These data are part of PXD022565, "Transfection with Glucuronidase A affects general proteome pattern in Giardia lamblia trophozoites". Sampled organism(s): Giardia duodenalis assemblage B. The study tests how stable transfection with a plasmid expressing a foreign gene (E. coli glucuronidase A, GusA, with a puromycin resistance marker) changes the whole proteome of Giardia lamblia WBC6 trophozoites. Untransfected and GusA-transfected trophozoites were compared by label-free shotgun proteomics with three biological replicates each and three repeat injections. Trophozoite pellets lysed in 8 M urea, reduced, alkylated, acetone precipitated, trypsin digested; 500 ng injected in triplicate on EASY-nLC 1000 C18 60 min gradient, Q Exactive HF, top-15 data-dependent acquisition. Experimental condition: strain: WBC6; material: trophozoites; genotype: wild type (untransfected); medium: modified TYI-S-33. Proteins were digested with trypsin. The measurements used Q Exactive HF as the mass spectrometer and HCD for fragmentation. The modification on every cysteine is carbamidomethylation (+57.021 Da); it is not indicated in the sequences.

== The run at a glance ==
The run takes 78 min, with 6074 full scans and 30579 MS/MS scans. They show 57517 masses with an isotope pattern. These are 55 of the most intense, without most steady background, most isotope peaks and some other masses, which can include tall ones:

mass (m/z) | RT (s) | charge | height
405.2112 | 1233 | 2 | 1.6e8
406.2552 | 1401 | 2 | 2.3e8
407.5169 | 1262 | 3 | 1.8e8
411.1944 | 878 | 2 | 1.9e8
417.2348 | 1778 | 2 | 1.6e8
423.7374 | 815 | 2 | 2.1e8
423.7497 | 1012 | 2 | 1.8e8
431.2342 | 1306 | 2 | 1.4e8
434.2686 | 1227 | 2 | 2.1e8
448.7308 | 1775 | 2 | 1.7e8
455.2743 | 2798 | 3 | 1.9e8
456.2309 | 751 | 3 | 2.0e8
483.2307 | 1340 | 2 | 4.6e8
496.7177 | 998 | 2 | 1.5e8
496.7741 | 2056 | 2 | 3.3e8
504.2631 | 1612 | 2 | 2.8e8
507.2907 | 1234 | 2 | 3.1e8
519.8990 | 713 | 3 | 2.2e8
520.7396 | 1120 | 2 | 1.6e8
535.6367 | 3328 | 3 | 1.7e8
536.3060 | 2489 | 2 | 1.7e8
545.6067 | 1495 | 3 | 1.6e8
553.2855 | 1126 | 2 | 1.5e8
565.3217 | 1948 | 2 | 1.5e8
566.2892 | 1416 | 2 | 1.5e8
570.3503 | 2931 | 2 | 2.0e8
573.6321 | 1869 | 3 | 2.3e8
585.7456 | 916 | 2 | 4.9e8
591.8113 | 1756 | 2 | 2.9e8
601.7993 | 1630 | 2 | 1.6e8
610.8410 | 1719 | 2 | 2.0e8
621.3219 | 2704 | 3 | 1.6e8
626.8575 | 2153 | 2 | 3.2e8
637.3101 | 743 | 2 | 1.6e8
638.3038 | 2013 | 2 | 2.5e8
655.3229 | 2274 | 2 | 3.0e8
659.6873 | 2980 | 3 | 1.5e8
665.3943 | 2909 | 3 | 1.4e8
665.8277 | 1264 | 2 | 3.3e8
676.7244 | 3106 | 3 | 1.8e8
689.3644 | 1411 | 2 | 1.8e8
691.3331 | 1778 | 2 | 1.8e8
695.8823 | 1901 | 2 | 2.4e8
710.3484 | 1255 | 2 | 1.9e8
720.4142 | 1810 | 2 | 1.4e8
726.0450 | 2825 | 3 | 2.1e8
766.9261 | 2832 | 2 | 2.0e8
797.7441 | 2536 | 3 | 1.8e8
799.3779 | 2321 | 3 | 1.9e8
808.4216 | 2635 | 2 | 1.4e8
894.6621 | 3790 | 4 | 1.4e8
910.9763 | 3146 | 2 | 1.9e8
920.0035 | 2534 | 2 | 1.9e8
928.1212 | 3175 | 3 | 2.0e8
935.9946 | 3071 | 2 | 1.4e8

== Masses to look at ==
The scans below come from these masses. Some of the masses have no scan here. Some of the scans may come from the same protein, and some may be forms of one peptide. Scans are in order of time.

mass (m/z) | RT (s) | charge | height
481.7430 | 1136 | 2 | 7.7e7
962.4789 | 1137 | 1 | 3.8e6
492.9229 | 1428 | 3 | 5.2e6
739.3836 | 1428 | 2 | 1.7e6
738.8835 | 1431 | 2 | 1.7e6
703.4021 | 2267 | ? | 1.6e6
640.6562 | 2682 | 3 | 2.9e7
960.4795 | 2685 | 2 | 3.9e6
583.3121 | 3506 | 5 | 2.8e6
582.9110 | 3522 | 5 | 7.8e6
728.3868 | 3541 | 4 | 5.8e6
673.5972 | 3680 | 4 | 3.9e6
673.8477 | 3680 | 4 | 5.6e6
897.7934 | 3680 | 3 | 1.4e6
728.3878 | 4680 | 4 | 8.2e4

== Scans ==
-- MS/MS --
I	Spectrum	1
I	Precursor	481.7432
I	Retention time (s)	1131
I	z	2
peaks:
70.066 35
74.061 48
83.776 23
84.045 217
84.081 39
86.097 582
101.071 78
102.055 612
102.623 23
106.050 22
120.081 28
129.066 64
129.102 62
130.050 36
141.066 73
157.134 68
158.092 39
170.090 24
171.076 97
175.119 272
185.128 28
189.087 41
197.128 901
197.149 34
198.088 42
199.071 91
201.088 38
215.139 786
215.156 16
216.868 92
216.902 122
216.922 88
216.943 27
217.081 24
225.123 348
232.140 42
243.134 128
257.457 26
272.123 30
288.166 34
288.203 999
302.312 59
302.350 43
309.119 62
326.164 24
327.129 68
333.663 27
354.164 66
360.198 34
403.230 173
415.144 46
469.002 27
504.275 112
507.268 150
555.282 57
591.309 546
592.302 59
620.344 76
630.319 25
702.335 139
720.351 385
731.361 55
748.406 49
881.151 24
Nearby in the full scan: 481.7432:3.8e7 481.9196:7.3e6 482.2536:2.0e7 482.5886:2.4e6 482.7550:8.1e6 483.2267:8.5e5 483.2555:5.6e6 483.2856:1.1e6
Putative peptide: ELESTDLR (prob. 0.99)
Protein: Gamma giardin (QR46_3560, A0A132NQX6)
Peak annotations:
- 74.061: imm T
- 84.045: imm E-H2O
- 86.097: imm L/I
- 102.055: a1
- 158.092: y1-NH3
- 171.076: int(ST-H2O)
- 175.119: y1
- 189.087: int(ST)
- 199.071: int(ES-H2O)
- 215.139: a2
- 217.081: int(ES)
- 225.123: b2-H2O
- 243.134: b2
- 288.203: y2
- 354.164: b3-H2O
- 403.230: y3
- 504.275: y4
- 591.309: y5
- 702.335: y6-H2O
- 720.351: y6

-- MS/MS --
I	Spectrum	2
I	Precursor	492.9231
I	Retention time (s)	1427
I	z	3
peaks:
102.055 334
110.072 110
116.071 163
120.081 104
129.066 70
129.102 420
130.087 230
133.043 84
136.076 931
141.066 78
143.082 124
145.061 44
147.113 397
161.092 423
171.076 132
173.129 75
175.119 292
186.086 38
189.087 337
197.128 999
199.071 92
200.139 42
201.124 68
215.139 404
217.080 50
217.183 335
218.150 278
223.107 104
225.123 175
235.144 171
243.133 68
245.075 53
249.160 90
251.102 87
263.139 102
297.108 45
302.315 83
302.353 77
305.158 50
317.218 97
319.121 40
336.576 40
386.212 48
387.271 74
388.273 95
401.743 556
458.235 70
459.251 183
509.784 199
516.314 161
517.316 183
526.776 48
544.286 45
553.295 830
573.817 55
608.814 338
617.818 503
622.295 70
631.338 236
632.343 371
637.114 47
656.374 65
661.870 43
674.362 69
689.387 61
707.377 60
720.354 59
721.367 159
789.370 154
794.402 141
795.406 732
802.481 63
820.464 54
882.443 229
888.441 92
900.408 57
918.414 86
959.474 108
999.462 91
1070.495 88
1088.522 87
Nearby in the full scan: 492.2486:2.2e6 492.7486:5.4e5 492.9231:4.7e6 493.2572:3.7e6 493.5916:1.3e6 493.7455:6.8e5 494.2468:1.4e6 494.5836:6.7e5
Relative to scan 1, the neutral mass is about 514.28 Da heavier. Recurring here: scan 1's b2. Shifted by that mass: that scan's y1 to 689.387 (y6 here), y2 to 802.481 (y7 here).
Putative peptide: ELESTDLRSEVAK (prob. 0.99)
Protein: Gamma giardin (QR46_3560, A0A132NQX6)
Peak annotations:
- 102.055: a1
- 129.102: y1-H2O
- 130.087: y1-NH3
- 147.113: y1
- 200.139: y2-H2O
- 201.124: y2-NH3
- 215.139: a2
- 218.150: y2
- 225.123: b2-H2O
- 243.133: b2
- 317.218: y3
- 401.743: y7^2
- 459.251: y8^2
- 509.784: y9^2
- 544.286: y10-H2O^2
- 553.295: y10^2
- 608.814: y11-H2O^2
- 617.818: y11^2
- 674.362: y12^2
- 689.387: y6
- 802.481: y7
Likely co-fragmented peptide: TSYDEIVR, 2+, precursor 491.75. Ions: y1 175.119, b2 189.087, y3 387.271, y4 516.314, y5 631.338, y6 794.402

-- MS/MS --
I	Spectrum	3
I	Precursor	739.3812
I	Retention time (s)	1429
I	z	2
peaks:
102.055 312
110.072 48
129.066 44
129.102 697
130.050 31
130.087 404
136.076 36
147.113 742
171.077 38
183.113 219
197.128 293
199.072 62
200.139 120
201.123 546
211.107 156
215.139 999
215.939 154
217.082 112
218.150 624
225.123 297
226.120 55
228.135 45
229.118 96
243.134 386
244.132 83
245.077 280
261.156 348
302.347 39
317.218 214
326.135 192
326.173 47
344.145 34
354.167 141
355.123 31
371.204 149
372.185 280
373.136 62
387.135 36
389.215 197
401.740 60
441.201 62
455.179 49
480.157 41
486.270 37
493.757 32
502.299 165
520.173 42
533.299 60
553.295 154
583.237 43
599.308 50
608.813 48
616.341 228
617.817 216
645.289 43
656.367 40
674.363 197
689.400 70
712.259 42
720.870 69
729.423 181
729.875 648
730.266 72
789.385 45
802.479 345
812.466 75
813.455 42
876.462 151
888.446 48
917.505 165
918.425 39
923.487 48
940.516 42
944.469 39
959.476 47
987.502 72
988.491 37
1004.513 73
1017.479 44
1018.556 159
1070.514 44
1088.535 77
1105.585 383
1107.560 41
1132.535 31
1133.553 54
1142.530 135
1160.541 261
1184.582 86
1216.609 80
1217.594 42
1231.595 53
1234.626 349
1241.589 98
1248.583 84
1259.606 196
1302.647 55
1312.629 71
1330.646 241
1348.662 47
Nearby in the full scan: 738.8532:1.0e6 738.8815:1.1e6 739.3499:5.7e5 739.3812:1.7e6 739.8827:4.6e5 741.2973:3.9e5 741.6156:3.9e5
Putative peptide: ELESTDLRSEVAK picked at isotope +1 (prob. 0.99)
Protein: Gamma giardin (QR46_3560, A0A132NQX6)
Peak annotations:
- 102.055: a1
- 129.102: y1-H2O
- 130.087: y1-NH3
- 147.113: y1
- 199.072: int(ES-H2O)
- 200.139: y2-H2O
- 201.123: y2-NH3
- 215.139: a2
- 217.082: int(ES)
- 218.150: y2
- 225.123: b2-H2O
- 229.118: int(DL)
- 243.134: b2
- 317.218: y3
- 354.167: b3-H2O
- 401.740: y7^2
- 441.201: b4-H2O
- 486.270: int(TDLR)
- 553.295: y10^2
- 608.813: y11-H2O^2
- 617.817: y11^2
- 674.363: y12^2
- 689.400: y6
- 729.875: precursor-H2O^2
- 802.479: y7
- 917.505: y8
- 944.469: b8
- 1018.556: y9
- 1105.585: y10
- 1142.530: b10-H2O
- 1160.541: b10
- 1216.609: y11-H2O
- 1217.594: y11-NH3
- 1234.626: y11
- 1241.589: b11-H2O
- 1259.606: b11
- 1302.647: a12
- 1312.629: b12-H2O
- 1330.646: b12

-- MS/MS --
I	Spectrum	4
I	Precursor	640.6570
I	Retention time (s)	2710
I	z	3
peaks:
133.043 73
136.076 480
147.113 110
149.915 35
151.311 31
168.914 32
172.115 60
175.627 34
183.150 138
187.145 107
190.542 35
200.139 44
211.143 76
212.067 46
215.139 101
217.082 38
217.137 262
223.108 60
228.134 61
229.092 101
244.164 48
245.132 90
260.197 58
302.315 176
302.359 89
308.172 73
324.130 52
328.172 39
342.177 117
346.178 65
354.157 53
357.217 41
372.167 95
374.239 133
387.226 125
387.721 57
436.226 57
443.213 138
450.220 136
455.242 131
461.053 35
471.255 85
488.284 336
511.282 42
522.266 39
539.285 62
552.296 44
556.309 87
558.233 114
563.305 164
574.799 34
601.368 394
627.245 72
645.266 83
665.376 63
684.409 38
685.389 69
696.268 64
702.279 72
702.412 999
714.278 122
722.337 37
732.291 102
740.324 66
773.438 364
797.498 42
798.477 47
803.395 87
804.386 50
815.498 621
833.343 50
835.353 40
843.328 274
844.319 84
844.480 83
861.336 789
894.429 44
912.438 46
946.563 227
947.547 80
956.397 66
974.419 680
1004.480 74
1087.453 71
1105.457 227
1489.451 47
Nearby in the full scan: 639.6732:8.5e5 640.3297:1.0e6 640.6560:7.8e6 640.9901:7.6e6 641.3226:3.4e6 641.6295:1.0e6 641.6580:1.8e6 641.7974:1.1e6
Putative peptide: FSHADSSEIMITLNNLK (prob. 0.99)
Protein: Gamma giardin (QR46_3560, A0A132NQX6)
Peak annotations:
- 147.113: y1
- 187.145: int(IT-CO)
- 200.139: int(LN-CO)
- 215.139: int(IT)
- 217.082: int(SE)
- 217.137: int(IM-CO)
- 228.134: int(LN)
- 229.092: int(NN)
- 245.132: int(IM)
- 260.197: y2
- 324.130: int(HAD)
- 328.172: int(MIT-H2O)
- 342.177: int(LNN)
- 346.178: int(MIT)
- 354.157: b3-H2O
- 357.217: y3-NH3
- 372.167: b3
- 374.239: y3
- 443.213: b4
- 471.255: y4-NH3
- 488.284: y4
- 558.233: b5
- 601.368: y5
- 627.245: b6-H2O
- 645.266: b6
- 684.409: y6-H2O
- 685.389: y6-NH3
- 702.412: y6
- 714.278: b7-H2O
- 732.291: b7
- 797.498: y7-H2O
- 798.477: y7-NH3
- 815.498: y7
- 833.343: a8
- 843.328: b8-H2O
- 861.336: b8
- 956.397: b9-H2O
- 974.419: b9
- 1087.453: b10-H2O
- 1105.457: b10

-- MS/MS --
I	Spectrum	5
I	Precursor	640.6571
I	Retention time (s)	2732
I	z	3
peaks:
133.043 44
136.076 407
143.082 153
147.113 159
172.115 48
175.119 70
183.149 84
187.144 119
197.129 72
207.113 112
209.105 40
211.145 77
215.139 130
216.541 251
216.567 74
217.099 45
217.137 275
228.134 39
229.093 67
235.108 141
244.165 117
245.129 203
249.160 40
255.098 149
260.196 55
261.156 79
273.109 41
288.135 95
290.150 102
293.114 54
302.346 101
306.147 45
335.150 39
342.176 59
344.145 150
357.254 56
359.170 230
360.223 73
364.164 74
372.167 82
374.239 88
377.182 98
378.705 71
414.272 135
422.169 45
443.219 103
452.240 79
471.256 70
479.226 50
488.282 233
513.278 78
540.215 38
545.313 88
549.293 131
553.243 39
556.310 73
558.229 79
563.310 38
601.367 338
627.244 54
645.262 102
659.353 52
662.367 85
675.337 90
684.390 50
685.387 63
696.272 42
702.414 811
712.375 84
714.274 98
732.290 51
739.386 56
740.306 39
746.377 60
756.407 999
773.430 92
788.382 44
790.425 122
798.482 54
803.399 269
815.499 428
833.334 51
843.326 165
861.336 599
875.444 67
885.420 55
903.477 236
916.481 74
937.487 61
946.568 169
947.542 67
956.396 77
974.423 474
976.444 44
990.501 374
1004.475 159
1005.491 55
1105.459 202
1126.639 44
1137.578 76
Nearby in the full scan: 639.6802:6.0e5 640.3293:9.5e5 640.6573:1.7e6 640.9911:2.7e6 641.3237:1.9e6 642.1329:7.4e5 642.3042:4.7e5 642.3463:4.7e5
Same precursor as scan 4 and at about the same time. The peaks in common include that scan's b10, y1, y2, y3, y4, y5, y6 and y7.
Putative peptide: FSHADSSEIMITLNNLK (prob. 0.99)
Protein: Gamma giardin (QR46_3560, A0A132NQX6)
Peak annotations:
- 147.113: y1
- 207.113: a2
- 217.099: b2-H2O
- 235.108: b2
- 260.196: y2
- 342.176: int(LNN)
- 372.167: b3
- 374.239: y3
- 422.169: b8-H2O^2
- 471.256: y4-NH3
- 488.282: y4
- 540.215: b5-H2O
- 558.229: b5
- 601.367: y5
- 627.244: b6-H2O
- 645.262: b6
- 685.387: y6-NH3
- 702.414: y6
- 732.290: b7
- 739.386: y13^2
- 815.499: y7
- 843.326: b8-H2O
- 861.336: b8
- 974.423: b9
- 1105.459: b10

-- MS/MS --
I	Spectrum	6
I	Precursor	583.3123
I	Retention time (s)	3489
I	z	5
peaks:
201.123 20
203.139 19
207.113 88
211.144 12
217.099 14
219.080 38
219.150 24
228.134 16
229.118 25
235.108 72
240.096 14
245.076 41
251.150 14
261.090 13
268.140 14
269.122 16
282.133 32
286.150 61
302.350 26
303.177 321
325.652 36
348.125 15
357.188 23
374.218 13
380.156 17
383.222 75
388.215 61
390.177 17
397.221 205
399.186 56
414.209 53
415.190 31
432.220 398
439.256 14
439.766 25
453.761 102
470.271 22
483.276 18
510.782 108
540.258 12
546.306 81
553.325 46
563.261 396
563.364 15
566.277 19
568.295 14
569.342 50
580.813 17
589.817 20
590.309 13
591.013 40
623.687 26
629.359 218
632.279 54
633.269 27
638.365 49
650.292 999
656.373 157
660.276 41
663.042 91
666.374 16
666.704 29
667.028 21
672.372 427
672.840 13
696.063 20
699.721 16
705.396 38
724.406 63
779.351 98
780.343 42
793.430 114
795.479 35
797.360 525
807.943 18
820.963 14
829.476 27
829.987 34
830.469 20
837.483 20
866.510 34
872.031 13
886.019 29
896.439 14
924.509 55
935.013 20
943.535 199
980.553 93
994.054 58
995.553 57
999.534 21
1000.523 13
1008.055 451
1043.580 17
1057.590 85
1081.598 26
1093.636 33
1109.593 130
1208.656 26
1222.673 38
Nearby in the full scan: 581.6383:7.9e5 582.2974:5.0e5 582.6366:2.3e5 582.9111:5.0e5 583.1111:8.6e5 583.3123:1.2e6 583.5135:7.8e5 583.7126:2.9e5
Putative peptide: RAELVSHLNASLRPLIDEVFSMEQR picked at isotope +2 (prob. 0.99)
Protein: Gamma giardin (QR46_3560, A0A132NQX6)
Peak annotations:
- 201.123: int(SL)
- 207.113: int(FS-CO)
- 211.144: int(PL)
- 217.099: int(FS-H2O)
- 219.080: int(SM)
- 228.134: int(LN)
- 229.118: int(ID)
- 235.108: int(FS)
- 245.076: int(DE)
- 251.150: int(HL)
- 261.090: int(ME)
- 282.133: y4^2
- 286.150: y2-NH3
- 303.177: y2
- 325.652: y5^2
- 357.188: b3
- 388.215: b7-H2O^2
- 390.177: y6-H2O^2
- 397.221: b7^2
- 399.186: y6^2
- 414.209: y3-H2O
- 415.190: y3-NH3
- 432.220: y3
- 439.256: int(PLID)
- 453.761: b8^2
- 470.271: b4
- 483.276: b13^3
- 510.782: b9^2
- 546.306: b10^2
- 553.325: b15^3
- 563.261: y4
- 568.295: int(PLIDE)
- 569.342: b5
- 580.813: b11-H2O^2
- 589.817: b11^2
- 591.013: b16^3
- 629.359: b17^3
- 632.279: y5-H2O
- 633.269: y5-NH3
- 638.365: b6-H2O
- 650.292: y5
- 656.373: b6
- 672.372: b18^3
- 705.396: b19^3
- 724.406: b13^2
- 779.351: y6-H2O
- 793.430: b7
- 797.360: y6
- 820.963: b15-NH3^2
- 829.476: b15^2
- 886.019: b16^2
- 935.013: b17-NH3^2
- 943.535: b17^2
- 999.534: b18-NH3^2
- 1008.055: b18^2
- 1057.590: b19^2

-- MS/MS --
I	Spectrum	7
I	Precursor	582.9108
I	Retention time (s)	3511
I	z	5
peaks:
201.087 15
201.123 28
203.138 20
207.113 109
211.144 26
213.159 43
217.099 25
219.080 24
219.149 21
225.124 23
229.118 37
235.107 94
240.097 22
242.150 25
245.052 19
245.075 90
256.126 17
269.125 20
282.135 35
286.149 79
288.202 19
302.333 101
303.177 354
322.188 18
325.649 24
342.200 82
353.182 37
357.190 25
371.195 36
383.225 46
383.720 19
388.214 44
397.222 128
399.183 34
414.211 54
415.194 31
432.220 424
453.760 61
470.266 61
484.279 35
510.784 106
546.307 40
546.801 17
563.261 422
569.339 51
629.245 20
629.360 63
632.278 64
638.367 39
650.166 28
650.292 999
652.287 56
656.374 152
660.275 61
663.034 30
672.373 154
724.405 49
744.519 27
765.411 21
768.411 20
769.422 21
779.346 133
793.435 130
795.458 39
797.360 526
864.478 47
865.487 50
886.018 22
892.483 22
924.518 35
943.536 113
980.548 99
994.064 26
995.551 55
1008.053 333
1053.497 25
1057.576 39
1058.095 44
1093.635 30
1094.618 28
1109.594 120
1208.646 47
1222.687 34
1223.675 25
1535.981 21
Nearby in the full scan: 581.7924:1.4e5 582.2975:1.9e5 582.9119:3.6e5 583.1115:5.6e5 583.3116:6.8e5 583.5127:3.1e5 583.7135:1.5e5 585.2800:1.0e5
Putative peptide: RAELVSHLNASLRPLIDEVFSMEQR (prob. 0.99)
Protein: Gamma giardin (QR46_3560, A0A132NQX6)
Peak annotations:
- 201.087: int(AE)
- 201.123: int(SL)
- 207.113: int(FS-CO)
- 211.144: int(PL)
- 213.159: int(LV)
- 217.099: int(FS-H2O)
- 219.080: int(SM)
- 229.118: int(ID)
- 235.107: int(FS)
- 245.075: int(DE)
- 282.135: y4^2
- 286.149: y2-NH3
- 303.177: y2
- 325.649: y5^2
- 342.200: int(ELV)
- 357.190: b3
- 388.214: b7-H2O^2
- 397.222: b7^2
- 399.183: y6^2
- 414.211: y3-H2O
- 415.194: y3-NH3
- 432.220: y3
- 453.760: b8^2
- 470.266: b4
- 510.784: b9^2
- 546.307: b10^2
- 563.261: y4
- 569.339: b5
- 629.360: b17^3
- 632.278: y5-H2O
- 638.367: b6-H2O
- 650.292: y5
- 656.374: b6
- 672.373: b18^3
- 724.405: b13^2
- 779.346: y6-H2O
- 793.435: b7
- 797.360: y6
- 886.018: b16^2
- 943.536: b17^2
- 1008.053: b18^2
- 1057.576: b19^2

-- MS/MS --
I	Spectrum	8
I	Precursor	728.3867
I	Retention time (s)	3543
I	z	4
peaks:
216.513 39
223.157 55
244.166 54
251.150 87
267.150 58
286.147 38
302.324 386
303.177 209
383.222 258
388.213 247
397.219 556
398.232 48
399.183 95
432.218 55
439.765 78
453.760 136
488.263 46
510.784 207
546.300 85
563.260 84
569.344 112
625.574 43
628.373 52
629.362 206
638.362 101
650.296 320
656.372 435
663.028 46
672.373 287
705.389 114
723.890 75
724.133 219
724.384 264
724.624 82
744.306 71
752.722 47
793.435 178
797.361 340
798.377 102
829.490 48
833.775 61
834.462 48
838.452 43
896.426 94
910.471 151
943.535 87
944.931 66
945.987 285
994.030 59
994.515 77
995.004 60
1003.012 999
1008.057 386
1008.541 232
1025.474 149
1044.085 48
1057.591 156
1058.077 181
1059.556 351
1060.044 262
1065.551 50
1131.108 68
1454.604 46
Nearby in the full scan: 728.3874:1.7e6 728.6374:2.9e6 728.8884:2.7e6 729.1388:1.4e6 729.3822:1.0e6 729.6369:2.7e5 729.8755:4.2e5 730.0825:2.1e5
Same neutral mass as scan 7, at another charge. Recurring here: scan 7's b18^3, b19^2, y2, y3, y4, y5, y6 and y6^2.
Putative peptide: RAELVSHLNASLRPLIDEVFSMEQR (prob. 0.99)
Protein: Gamma giardin (QR46_3560, A0A132NQX6)
Peak annotations:
- 223.157: int(HL-CO)
- 251.150: int(HL)
- 286.147: y2-NH3
- 303.177: y2
- 388.213: b7-H2O^2
- 397.219: b7^2
- 399.183: y6^2
- 432.218: y3
- 453.760: b8^2
- 510.784: b9^2
- 546.300: b10^2
- 563.260: y4
- 569.344: b5
- 629.362: b17^3
- 638.362: b6-H2O
- 650.296: y5
- 656.372: b6
- 672.373: b18^3
- 705.389: b19^3
- 723.890: precursor-H2O^4
- 724.133: precursor-NH3^4
- 724.384: precursor-NH3^4 13C
- 793.435: b7
- 797.361: y6
- 829.490: b15^2
- 896.426: y7
- 910.471: y15^2
- 943.535: b17^2
- 945.987: y16^2
- 994.515: y17-NH3^2
- 1003.012: y17^2
- 1008.057: b18^2
- 1025.474: y8
- 1057.591: b19^2
- 1059.556: y18^2
- 1131.108: b20^2

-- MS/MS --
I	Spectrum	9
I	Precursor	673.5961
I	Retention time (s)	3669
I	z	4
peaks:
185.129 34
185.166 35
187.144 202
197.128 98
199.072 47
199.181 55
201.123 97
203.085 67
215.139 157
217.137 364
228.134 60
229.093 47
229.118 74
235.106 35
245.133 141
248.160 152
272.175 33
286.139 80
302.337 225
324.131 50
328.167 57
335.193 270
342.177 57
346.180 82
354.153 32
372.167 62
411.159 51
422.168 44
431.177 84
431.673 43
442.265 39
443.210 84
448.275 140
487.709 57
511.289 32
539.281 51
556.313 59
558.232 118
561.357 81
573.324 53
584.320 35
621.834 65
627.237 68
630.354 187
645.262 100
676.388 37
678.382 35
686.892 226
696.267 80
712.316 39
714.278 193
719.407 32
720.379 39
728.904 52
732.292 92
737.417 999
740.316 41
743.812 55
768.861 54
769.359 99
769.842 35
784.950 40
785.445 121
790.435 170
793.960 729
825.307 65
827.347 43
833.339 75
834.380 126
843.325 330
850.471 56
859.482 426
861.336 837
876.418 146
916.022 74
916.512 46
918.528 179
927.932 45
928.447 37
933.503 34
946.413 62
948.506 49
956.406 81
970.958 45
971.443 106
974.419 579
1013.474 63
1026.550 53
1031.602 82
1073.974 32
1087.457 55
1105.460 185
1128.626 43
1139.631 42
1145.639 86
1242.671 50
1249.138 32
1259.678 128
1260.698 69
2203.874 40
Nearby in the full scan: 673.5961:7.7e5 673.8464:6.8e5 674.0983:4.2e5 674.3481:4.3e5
Against scan 5, this peptide measures about 771.41 Da heavier. The peaks in common include scan 5's b2, b3, b5, b6, b7, b8, b9 and b10. Shifted by that mass: scan 5's y1 to 918.528 (y8 here), y2 to 1031.602 (y9 here), y3 to 1145.639 (y10 here), y4 to 1259.678 (y11 here).
Putative peptide: FSHADSSEIMITLNNLKNDILSTK (prob. 0.99)
Protein: Gamma giardin (QR46_3560, A0A132NQX6)
Peak annotations:
- 187.144: int(IT-CO)
- 197.128: int(IT-H2O)
- 201.123: int(LS)
- 215.139: int(IT)
- 217.137: int(IM-CO)
- 228.134: int(LN)
- 229.093: int(NN)
- 229.118: int(DI)
- 235.106: b2
- 245.133: int(IM)
- 248.160: y2
- 272.175: y5-H2O^2
- 324.131: int(HAD)
- 328.167: int(MIT-H2O)
- 335.193: y3
- 342.177: int(LNN)
- 346.180: int(MIT)
- 354.153: b3-H2O
- 372.167: b3
- 411.159: int(SHAD)
- 422.168: b8-H2O^2
- 431.177: b8^2
- 442.265: int(ITLN)
- 443.210: b4
- 448.275: y4
- 487.709: b9^2
- 558.232: b5
- 561.357: y5
- 573.324: y10^2
- 621.834: y11-NH3^2
- 630.354: y11^2
- 645.262: b6
- 676.388: y6
- 678.382: y12-NH3^2
- 686.892: y12^2
- 714.278: b7-H2O
- 728.904: y13-NH3^2
- 732.292: b7
- 737.417: y13^2
- 784.950: y14-H2O^2
- 785.445: y14-NH3^2
- 790.435: y7
- 793.960: y14^2
- 833.339: a8
- 843.325: b8-H2O
- 850.471: y15-H2O^2
- 859.482: y15^2
- 861.336: b8
- 916.022: y16^2
- 918.528: y8
- 956.406: b9-H2O
- 974.419: b9
- 1031.602: y9
- 1087.457: b10-H2O
- 1105.460: b10
- 1128.626: y10-NH3
- 1145.639: y10
- 1242.671: y11-NH3
- 1259.678: y11

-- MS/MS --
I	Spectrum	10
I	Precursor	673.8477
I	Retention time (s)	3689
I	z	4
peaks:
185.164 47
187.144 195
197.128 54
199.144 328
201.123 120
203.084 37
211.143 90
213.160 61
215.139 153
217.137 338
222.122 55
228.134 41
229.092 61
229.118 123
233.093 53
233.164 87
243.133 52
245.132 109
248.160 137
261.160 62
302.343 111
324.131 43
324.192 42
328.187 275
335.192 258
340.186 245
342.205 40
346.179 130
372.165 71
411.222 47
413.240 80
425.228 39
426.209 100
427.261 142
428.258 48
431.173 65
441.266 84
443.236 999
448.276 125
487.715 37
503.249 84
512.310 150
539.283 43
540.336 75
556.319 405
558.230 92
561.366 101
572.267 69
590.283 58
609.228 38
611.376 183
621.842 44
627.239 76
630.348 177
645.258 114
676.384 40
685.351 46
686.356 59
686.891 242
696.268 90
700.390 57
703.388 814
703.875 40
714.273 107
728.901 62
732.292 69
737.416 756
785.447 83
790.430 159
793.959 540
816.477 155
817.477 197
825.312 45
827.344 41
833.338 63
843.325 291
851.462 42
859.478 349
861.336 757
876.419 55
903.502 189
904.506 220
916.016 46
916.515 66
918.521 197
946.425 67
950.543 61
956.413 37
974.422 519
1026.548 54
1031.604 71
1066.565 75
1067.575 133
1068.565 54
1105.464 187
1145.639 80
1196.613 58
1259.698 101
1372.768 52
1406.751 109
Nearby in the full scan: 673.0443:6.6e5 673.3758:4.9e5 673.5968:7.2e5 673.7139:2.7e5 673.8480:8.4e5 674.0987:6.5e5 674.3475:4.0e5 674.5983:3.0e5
Putative peptide: FSHADSSEIMITLNNLKNDILSTK picked at isotope +1 (prob. 0.99)
Protein: Gamma giardin (QR46_3560, A0A132NQX6)
Peak annotations:
- 187.144: int(IT-CO)
- 197.128: int(IT-H2O)
- 201.123: int(LS)
- 215.139: int(IT)
- 217.137: int(IM-CO)
- 228.134: int(LN)
- 229.092: int(NN)
- 229.118: int(DI)
- 243.133: int(EI)
- 245.132: int(IM)
- 248.160: y2
- 324.131: int(HAD)
- 335.192: y3
- 346.179: int(MIT)
- 372.165: b3
- 431.173: b8^2
- 448.276: y4
- 487.715: b9^2
- 558.230: b5
- 561.366: y5
- 621.842: y11-NH3^2
- 630.348: y11^2
- 645.258: b6
- 676.384: y6
- 686.891: y12^2
- 714.273: b7-H2O
- 728.901: y13-NH3^2
- 732.292: b7
- 737.416: y13^2
- 785.447: y14-NH3^2
- 790.430: y7
- 793.959: y14^2
- 833.338: a8
- 843.325: b8-H2O
- 859.478: y15^2
- 861.336: b8
- 916.016: y16^2
- 916.515: y16^2 13C
- 918.521: y8
- 946.425: a9
- 956.413: b9-H2O
- 974.422: b9
- 1031.604: y9
- 1067.575: y19^2
- 1105.464: b10
- 1145.639: y10
- 1259.698: y11
- 1372.768: y12

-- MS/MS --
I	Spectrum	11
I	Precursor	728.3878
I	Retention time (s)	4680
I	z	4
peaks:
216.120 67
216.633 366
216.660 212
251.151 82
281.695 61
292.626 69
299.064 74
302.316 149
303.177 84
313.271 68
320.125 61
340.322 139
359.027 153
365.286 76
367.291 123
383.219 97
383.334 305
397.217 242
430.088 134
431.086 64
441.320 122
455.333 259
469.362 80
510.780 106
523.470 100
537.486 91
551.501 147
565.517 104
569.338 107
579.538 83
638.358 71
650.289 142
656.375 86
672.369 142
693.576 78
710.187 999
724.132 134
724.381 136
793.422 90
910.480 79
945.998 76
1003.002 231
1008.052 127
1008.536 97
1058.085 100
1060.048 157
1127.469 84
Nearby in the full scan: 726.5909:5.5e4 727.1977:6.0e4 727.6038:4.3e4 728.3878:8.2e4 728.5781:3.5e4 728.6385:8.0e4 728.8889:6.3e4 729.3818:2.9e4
The same precursor as scan 8, but 19 min later. Recurring here: scan 8's b9^2, b18^2, b18^3, y2, y5, y15^2, y16^2 and y17^2.
Putative peptide: RAELVSHLNASLRPLIDEVFSMEQR (prob. 0.90)
Protein: Gamma giardin (QR46_3560, A0A132NQX6)
Peak annotations:
- 303.177: y2
- 397.217: b7^2
- 510.780: b9^2
- 569.338: b5
- 638.358: b6-H2O
- 650.289: y5
- 656.375: b6
- 672.369: b18^3
- 724.132: precursor-NH3^4
- 724.381: precursor-NH3^4 13C
- 793.422: b7
- 910.480: y15^2
- 945.998: y16^2
- 1003.002: y17^2
- 1008.052: b18^2

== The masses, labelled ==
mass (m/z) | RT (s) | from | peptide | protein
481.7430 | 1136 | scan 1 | ELESTDLR | Gamma giardin (A0A132NQX6)
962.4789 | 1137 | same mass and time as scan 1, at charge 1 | ELESTDLR | Gamma giardin (A0A132NQX6)
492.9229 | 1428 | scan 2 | ELESTDLRSEVAK | Gamma giardin (A0A132NQX6)
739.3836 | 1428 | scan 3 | ELESTDLRSEVAK picked at isotope +1 | Gamma giardin (A0A132NQX6)
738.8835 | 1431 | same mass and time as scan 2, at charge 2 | ELESTDLRSEVAK | Gamma giardin (A0A132NQX6)
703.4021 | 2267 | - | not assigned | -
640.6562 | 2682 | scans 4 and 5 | FSHADSSEIMITLNNLK | Gamma giardin (A0A132NQX6)
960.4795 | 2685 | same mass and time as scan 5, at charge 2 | FSHADSSEIMITLNNLK | Gamma giardin (A0A132NQX6)
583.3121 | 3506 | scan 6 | RAELVSHLNASLRPLIDEVFSMEQR picked at isotope +2 | Gamma giardin (A0A132NQX6)
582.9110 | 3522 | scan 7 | RAELVSHLNASLRPLIDEVFSMEQR | Gamma giardin (A0A132NQX6)
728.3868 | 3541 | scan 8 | RAELVSHLNASLRPLIDEVFSMEQR | Gamma giardin (A0A132NQX6)
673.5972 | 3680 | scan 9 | FSHADSSEIMITLNNLKNDILSTK | Gamma giardin (A0A132NQX6)
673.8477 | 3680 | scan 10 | FSHADSSEIMITLNNLKNDILSTK picked at isotope +1 | Gamma giardin (A0A132NQX6)
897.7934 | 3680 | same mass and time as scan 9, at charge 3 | FSHADSSEIMITLNNLKNDILSTK | Gamma giardin (A0A132NQX6)
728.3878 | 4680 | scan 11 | RAELVSHLNASLRPLIDEVFSMEQR | Gamma giardin (A0A132NQX6)

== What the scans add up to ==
- Scans 1, 2, 3, 4, 5, 6, 7, 8, 9, 10 and 11: 5 peptides of Gamma giardin (QR46_3560, A0A132NQX6). These scans cover residues 73-96, 100-112 and 118-142 of its 311 residues.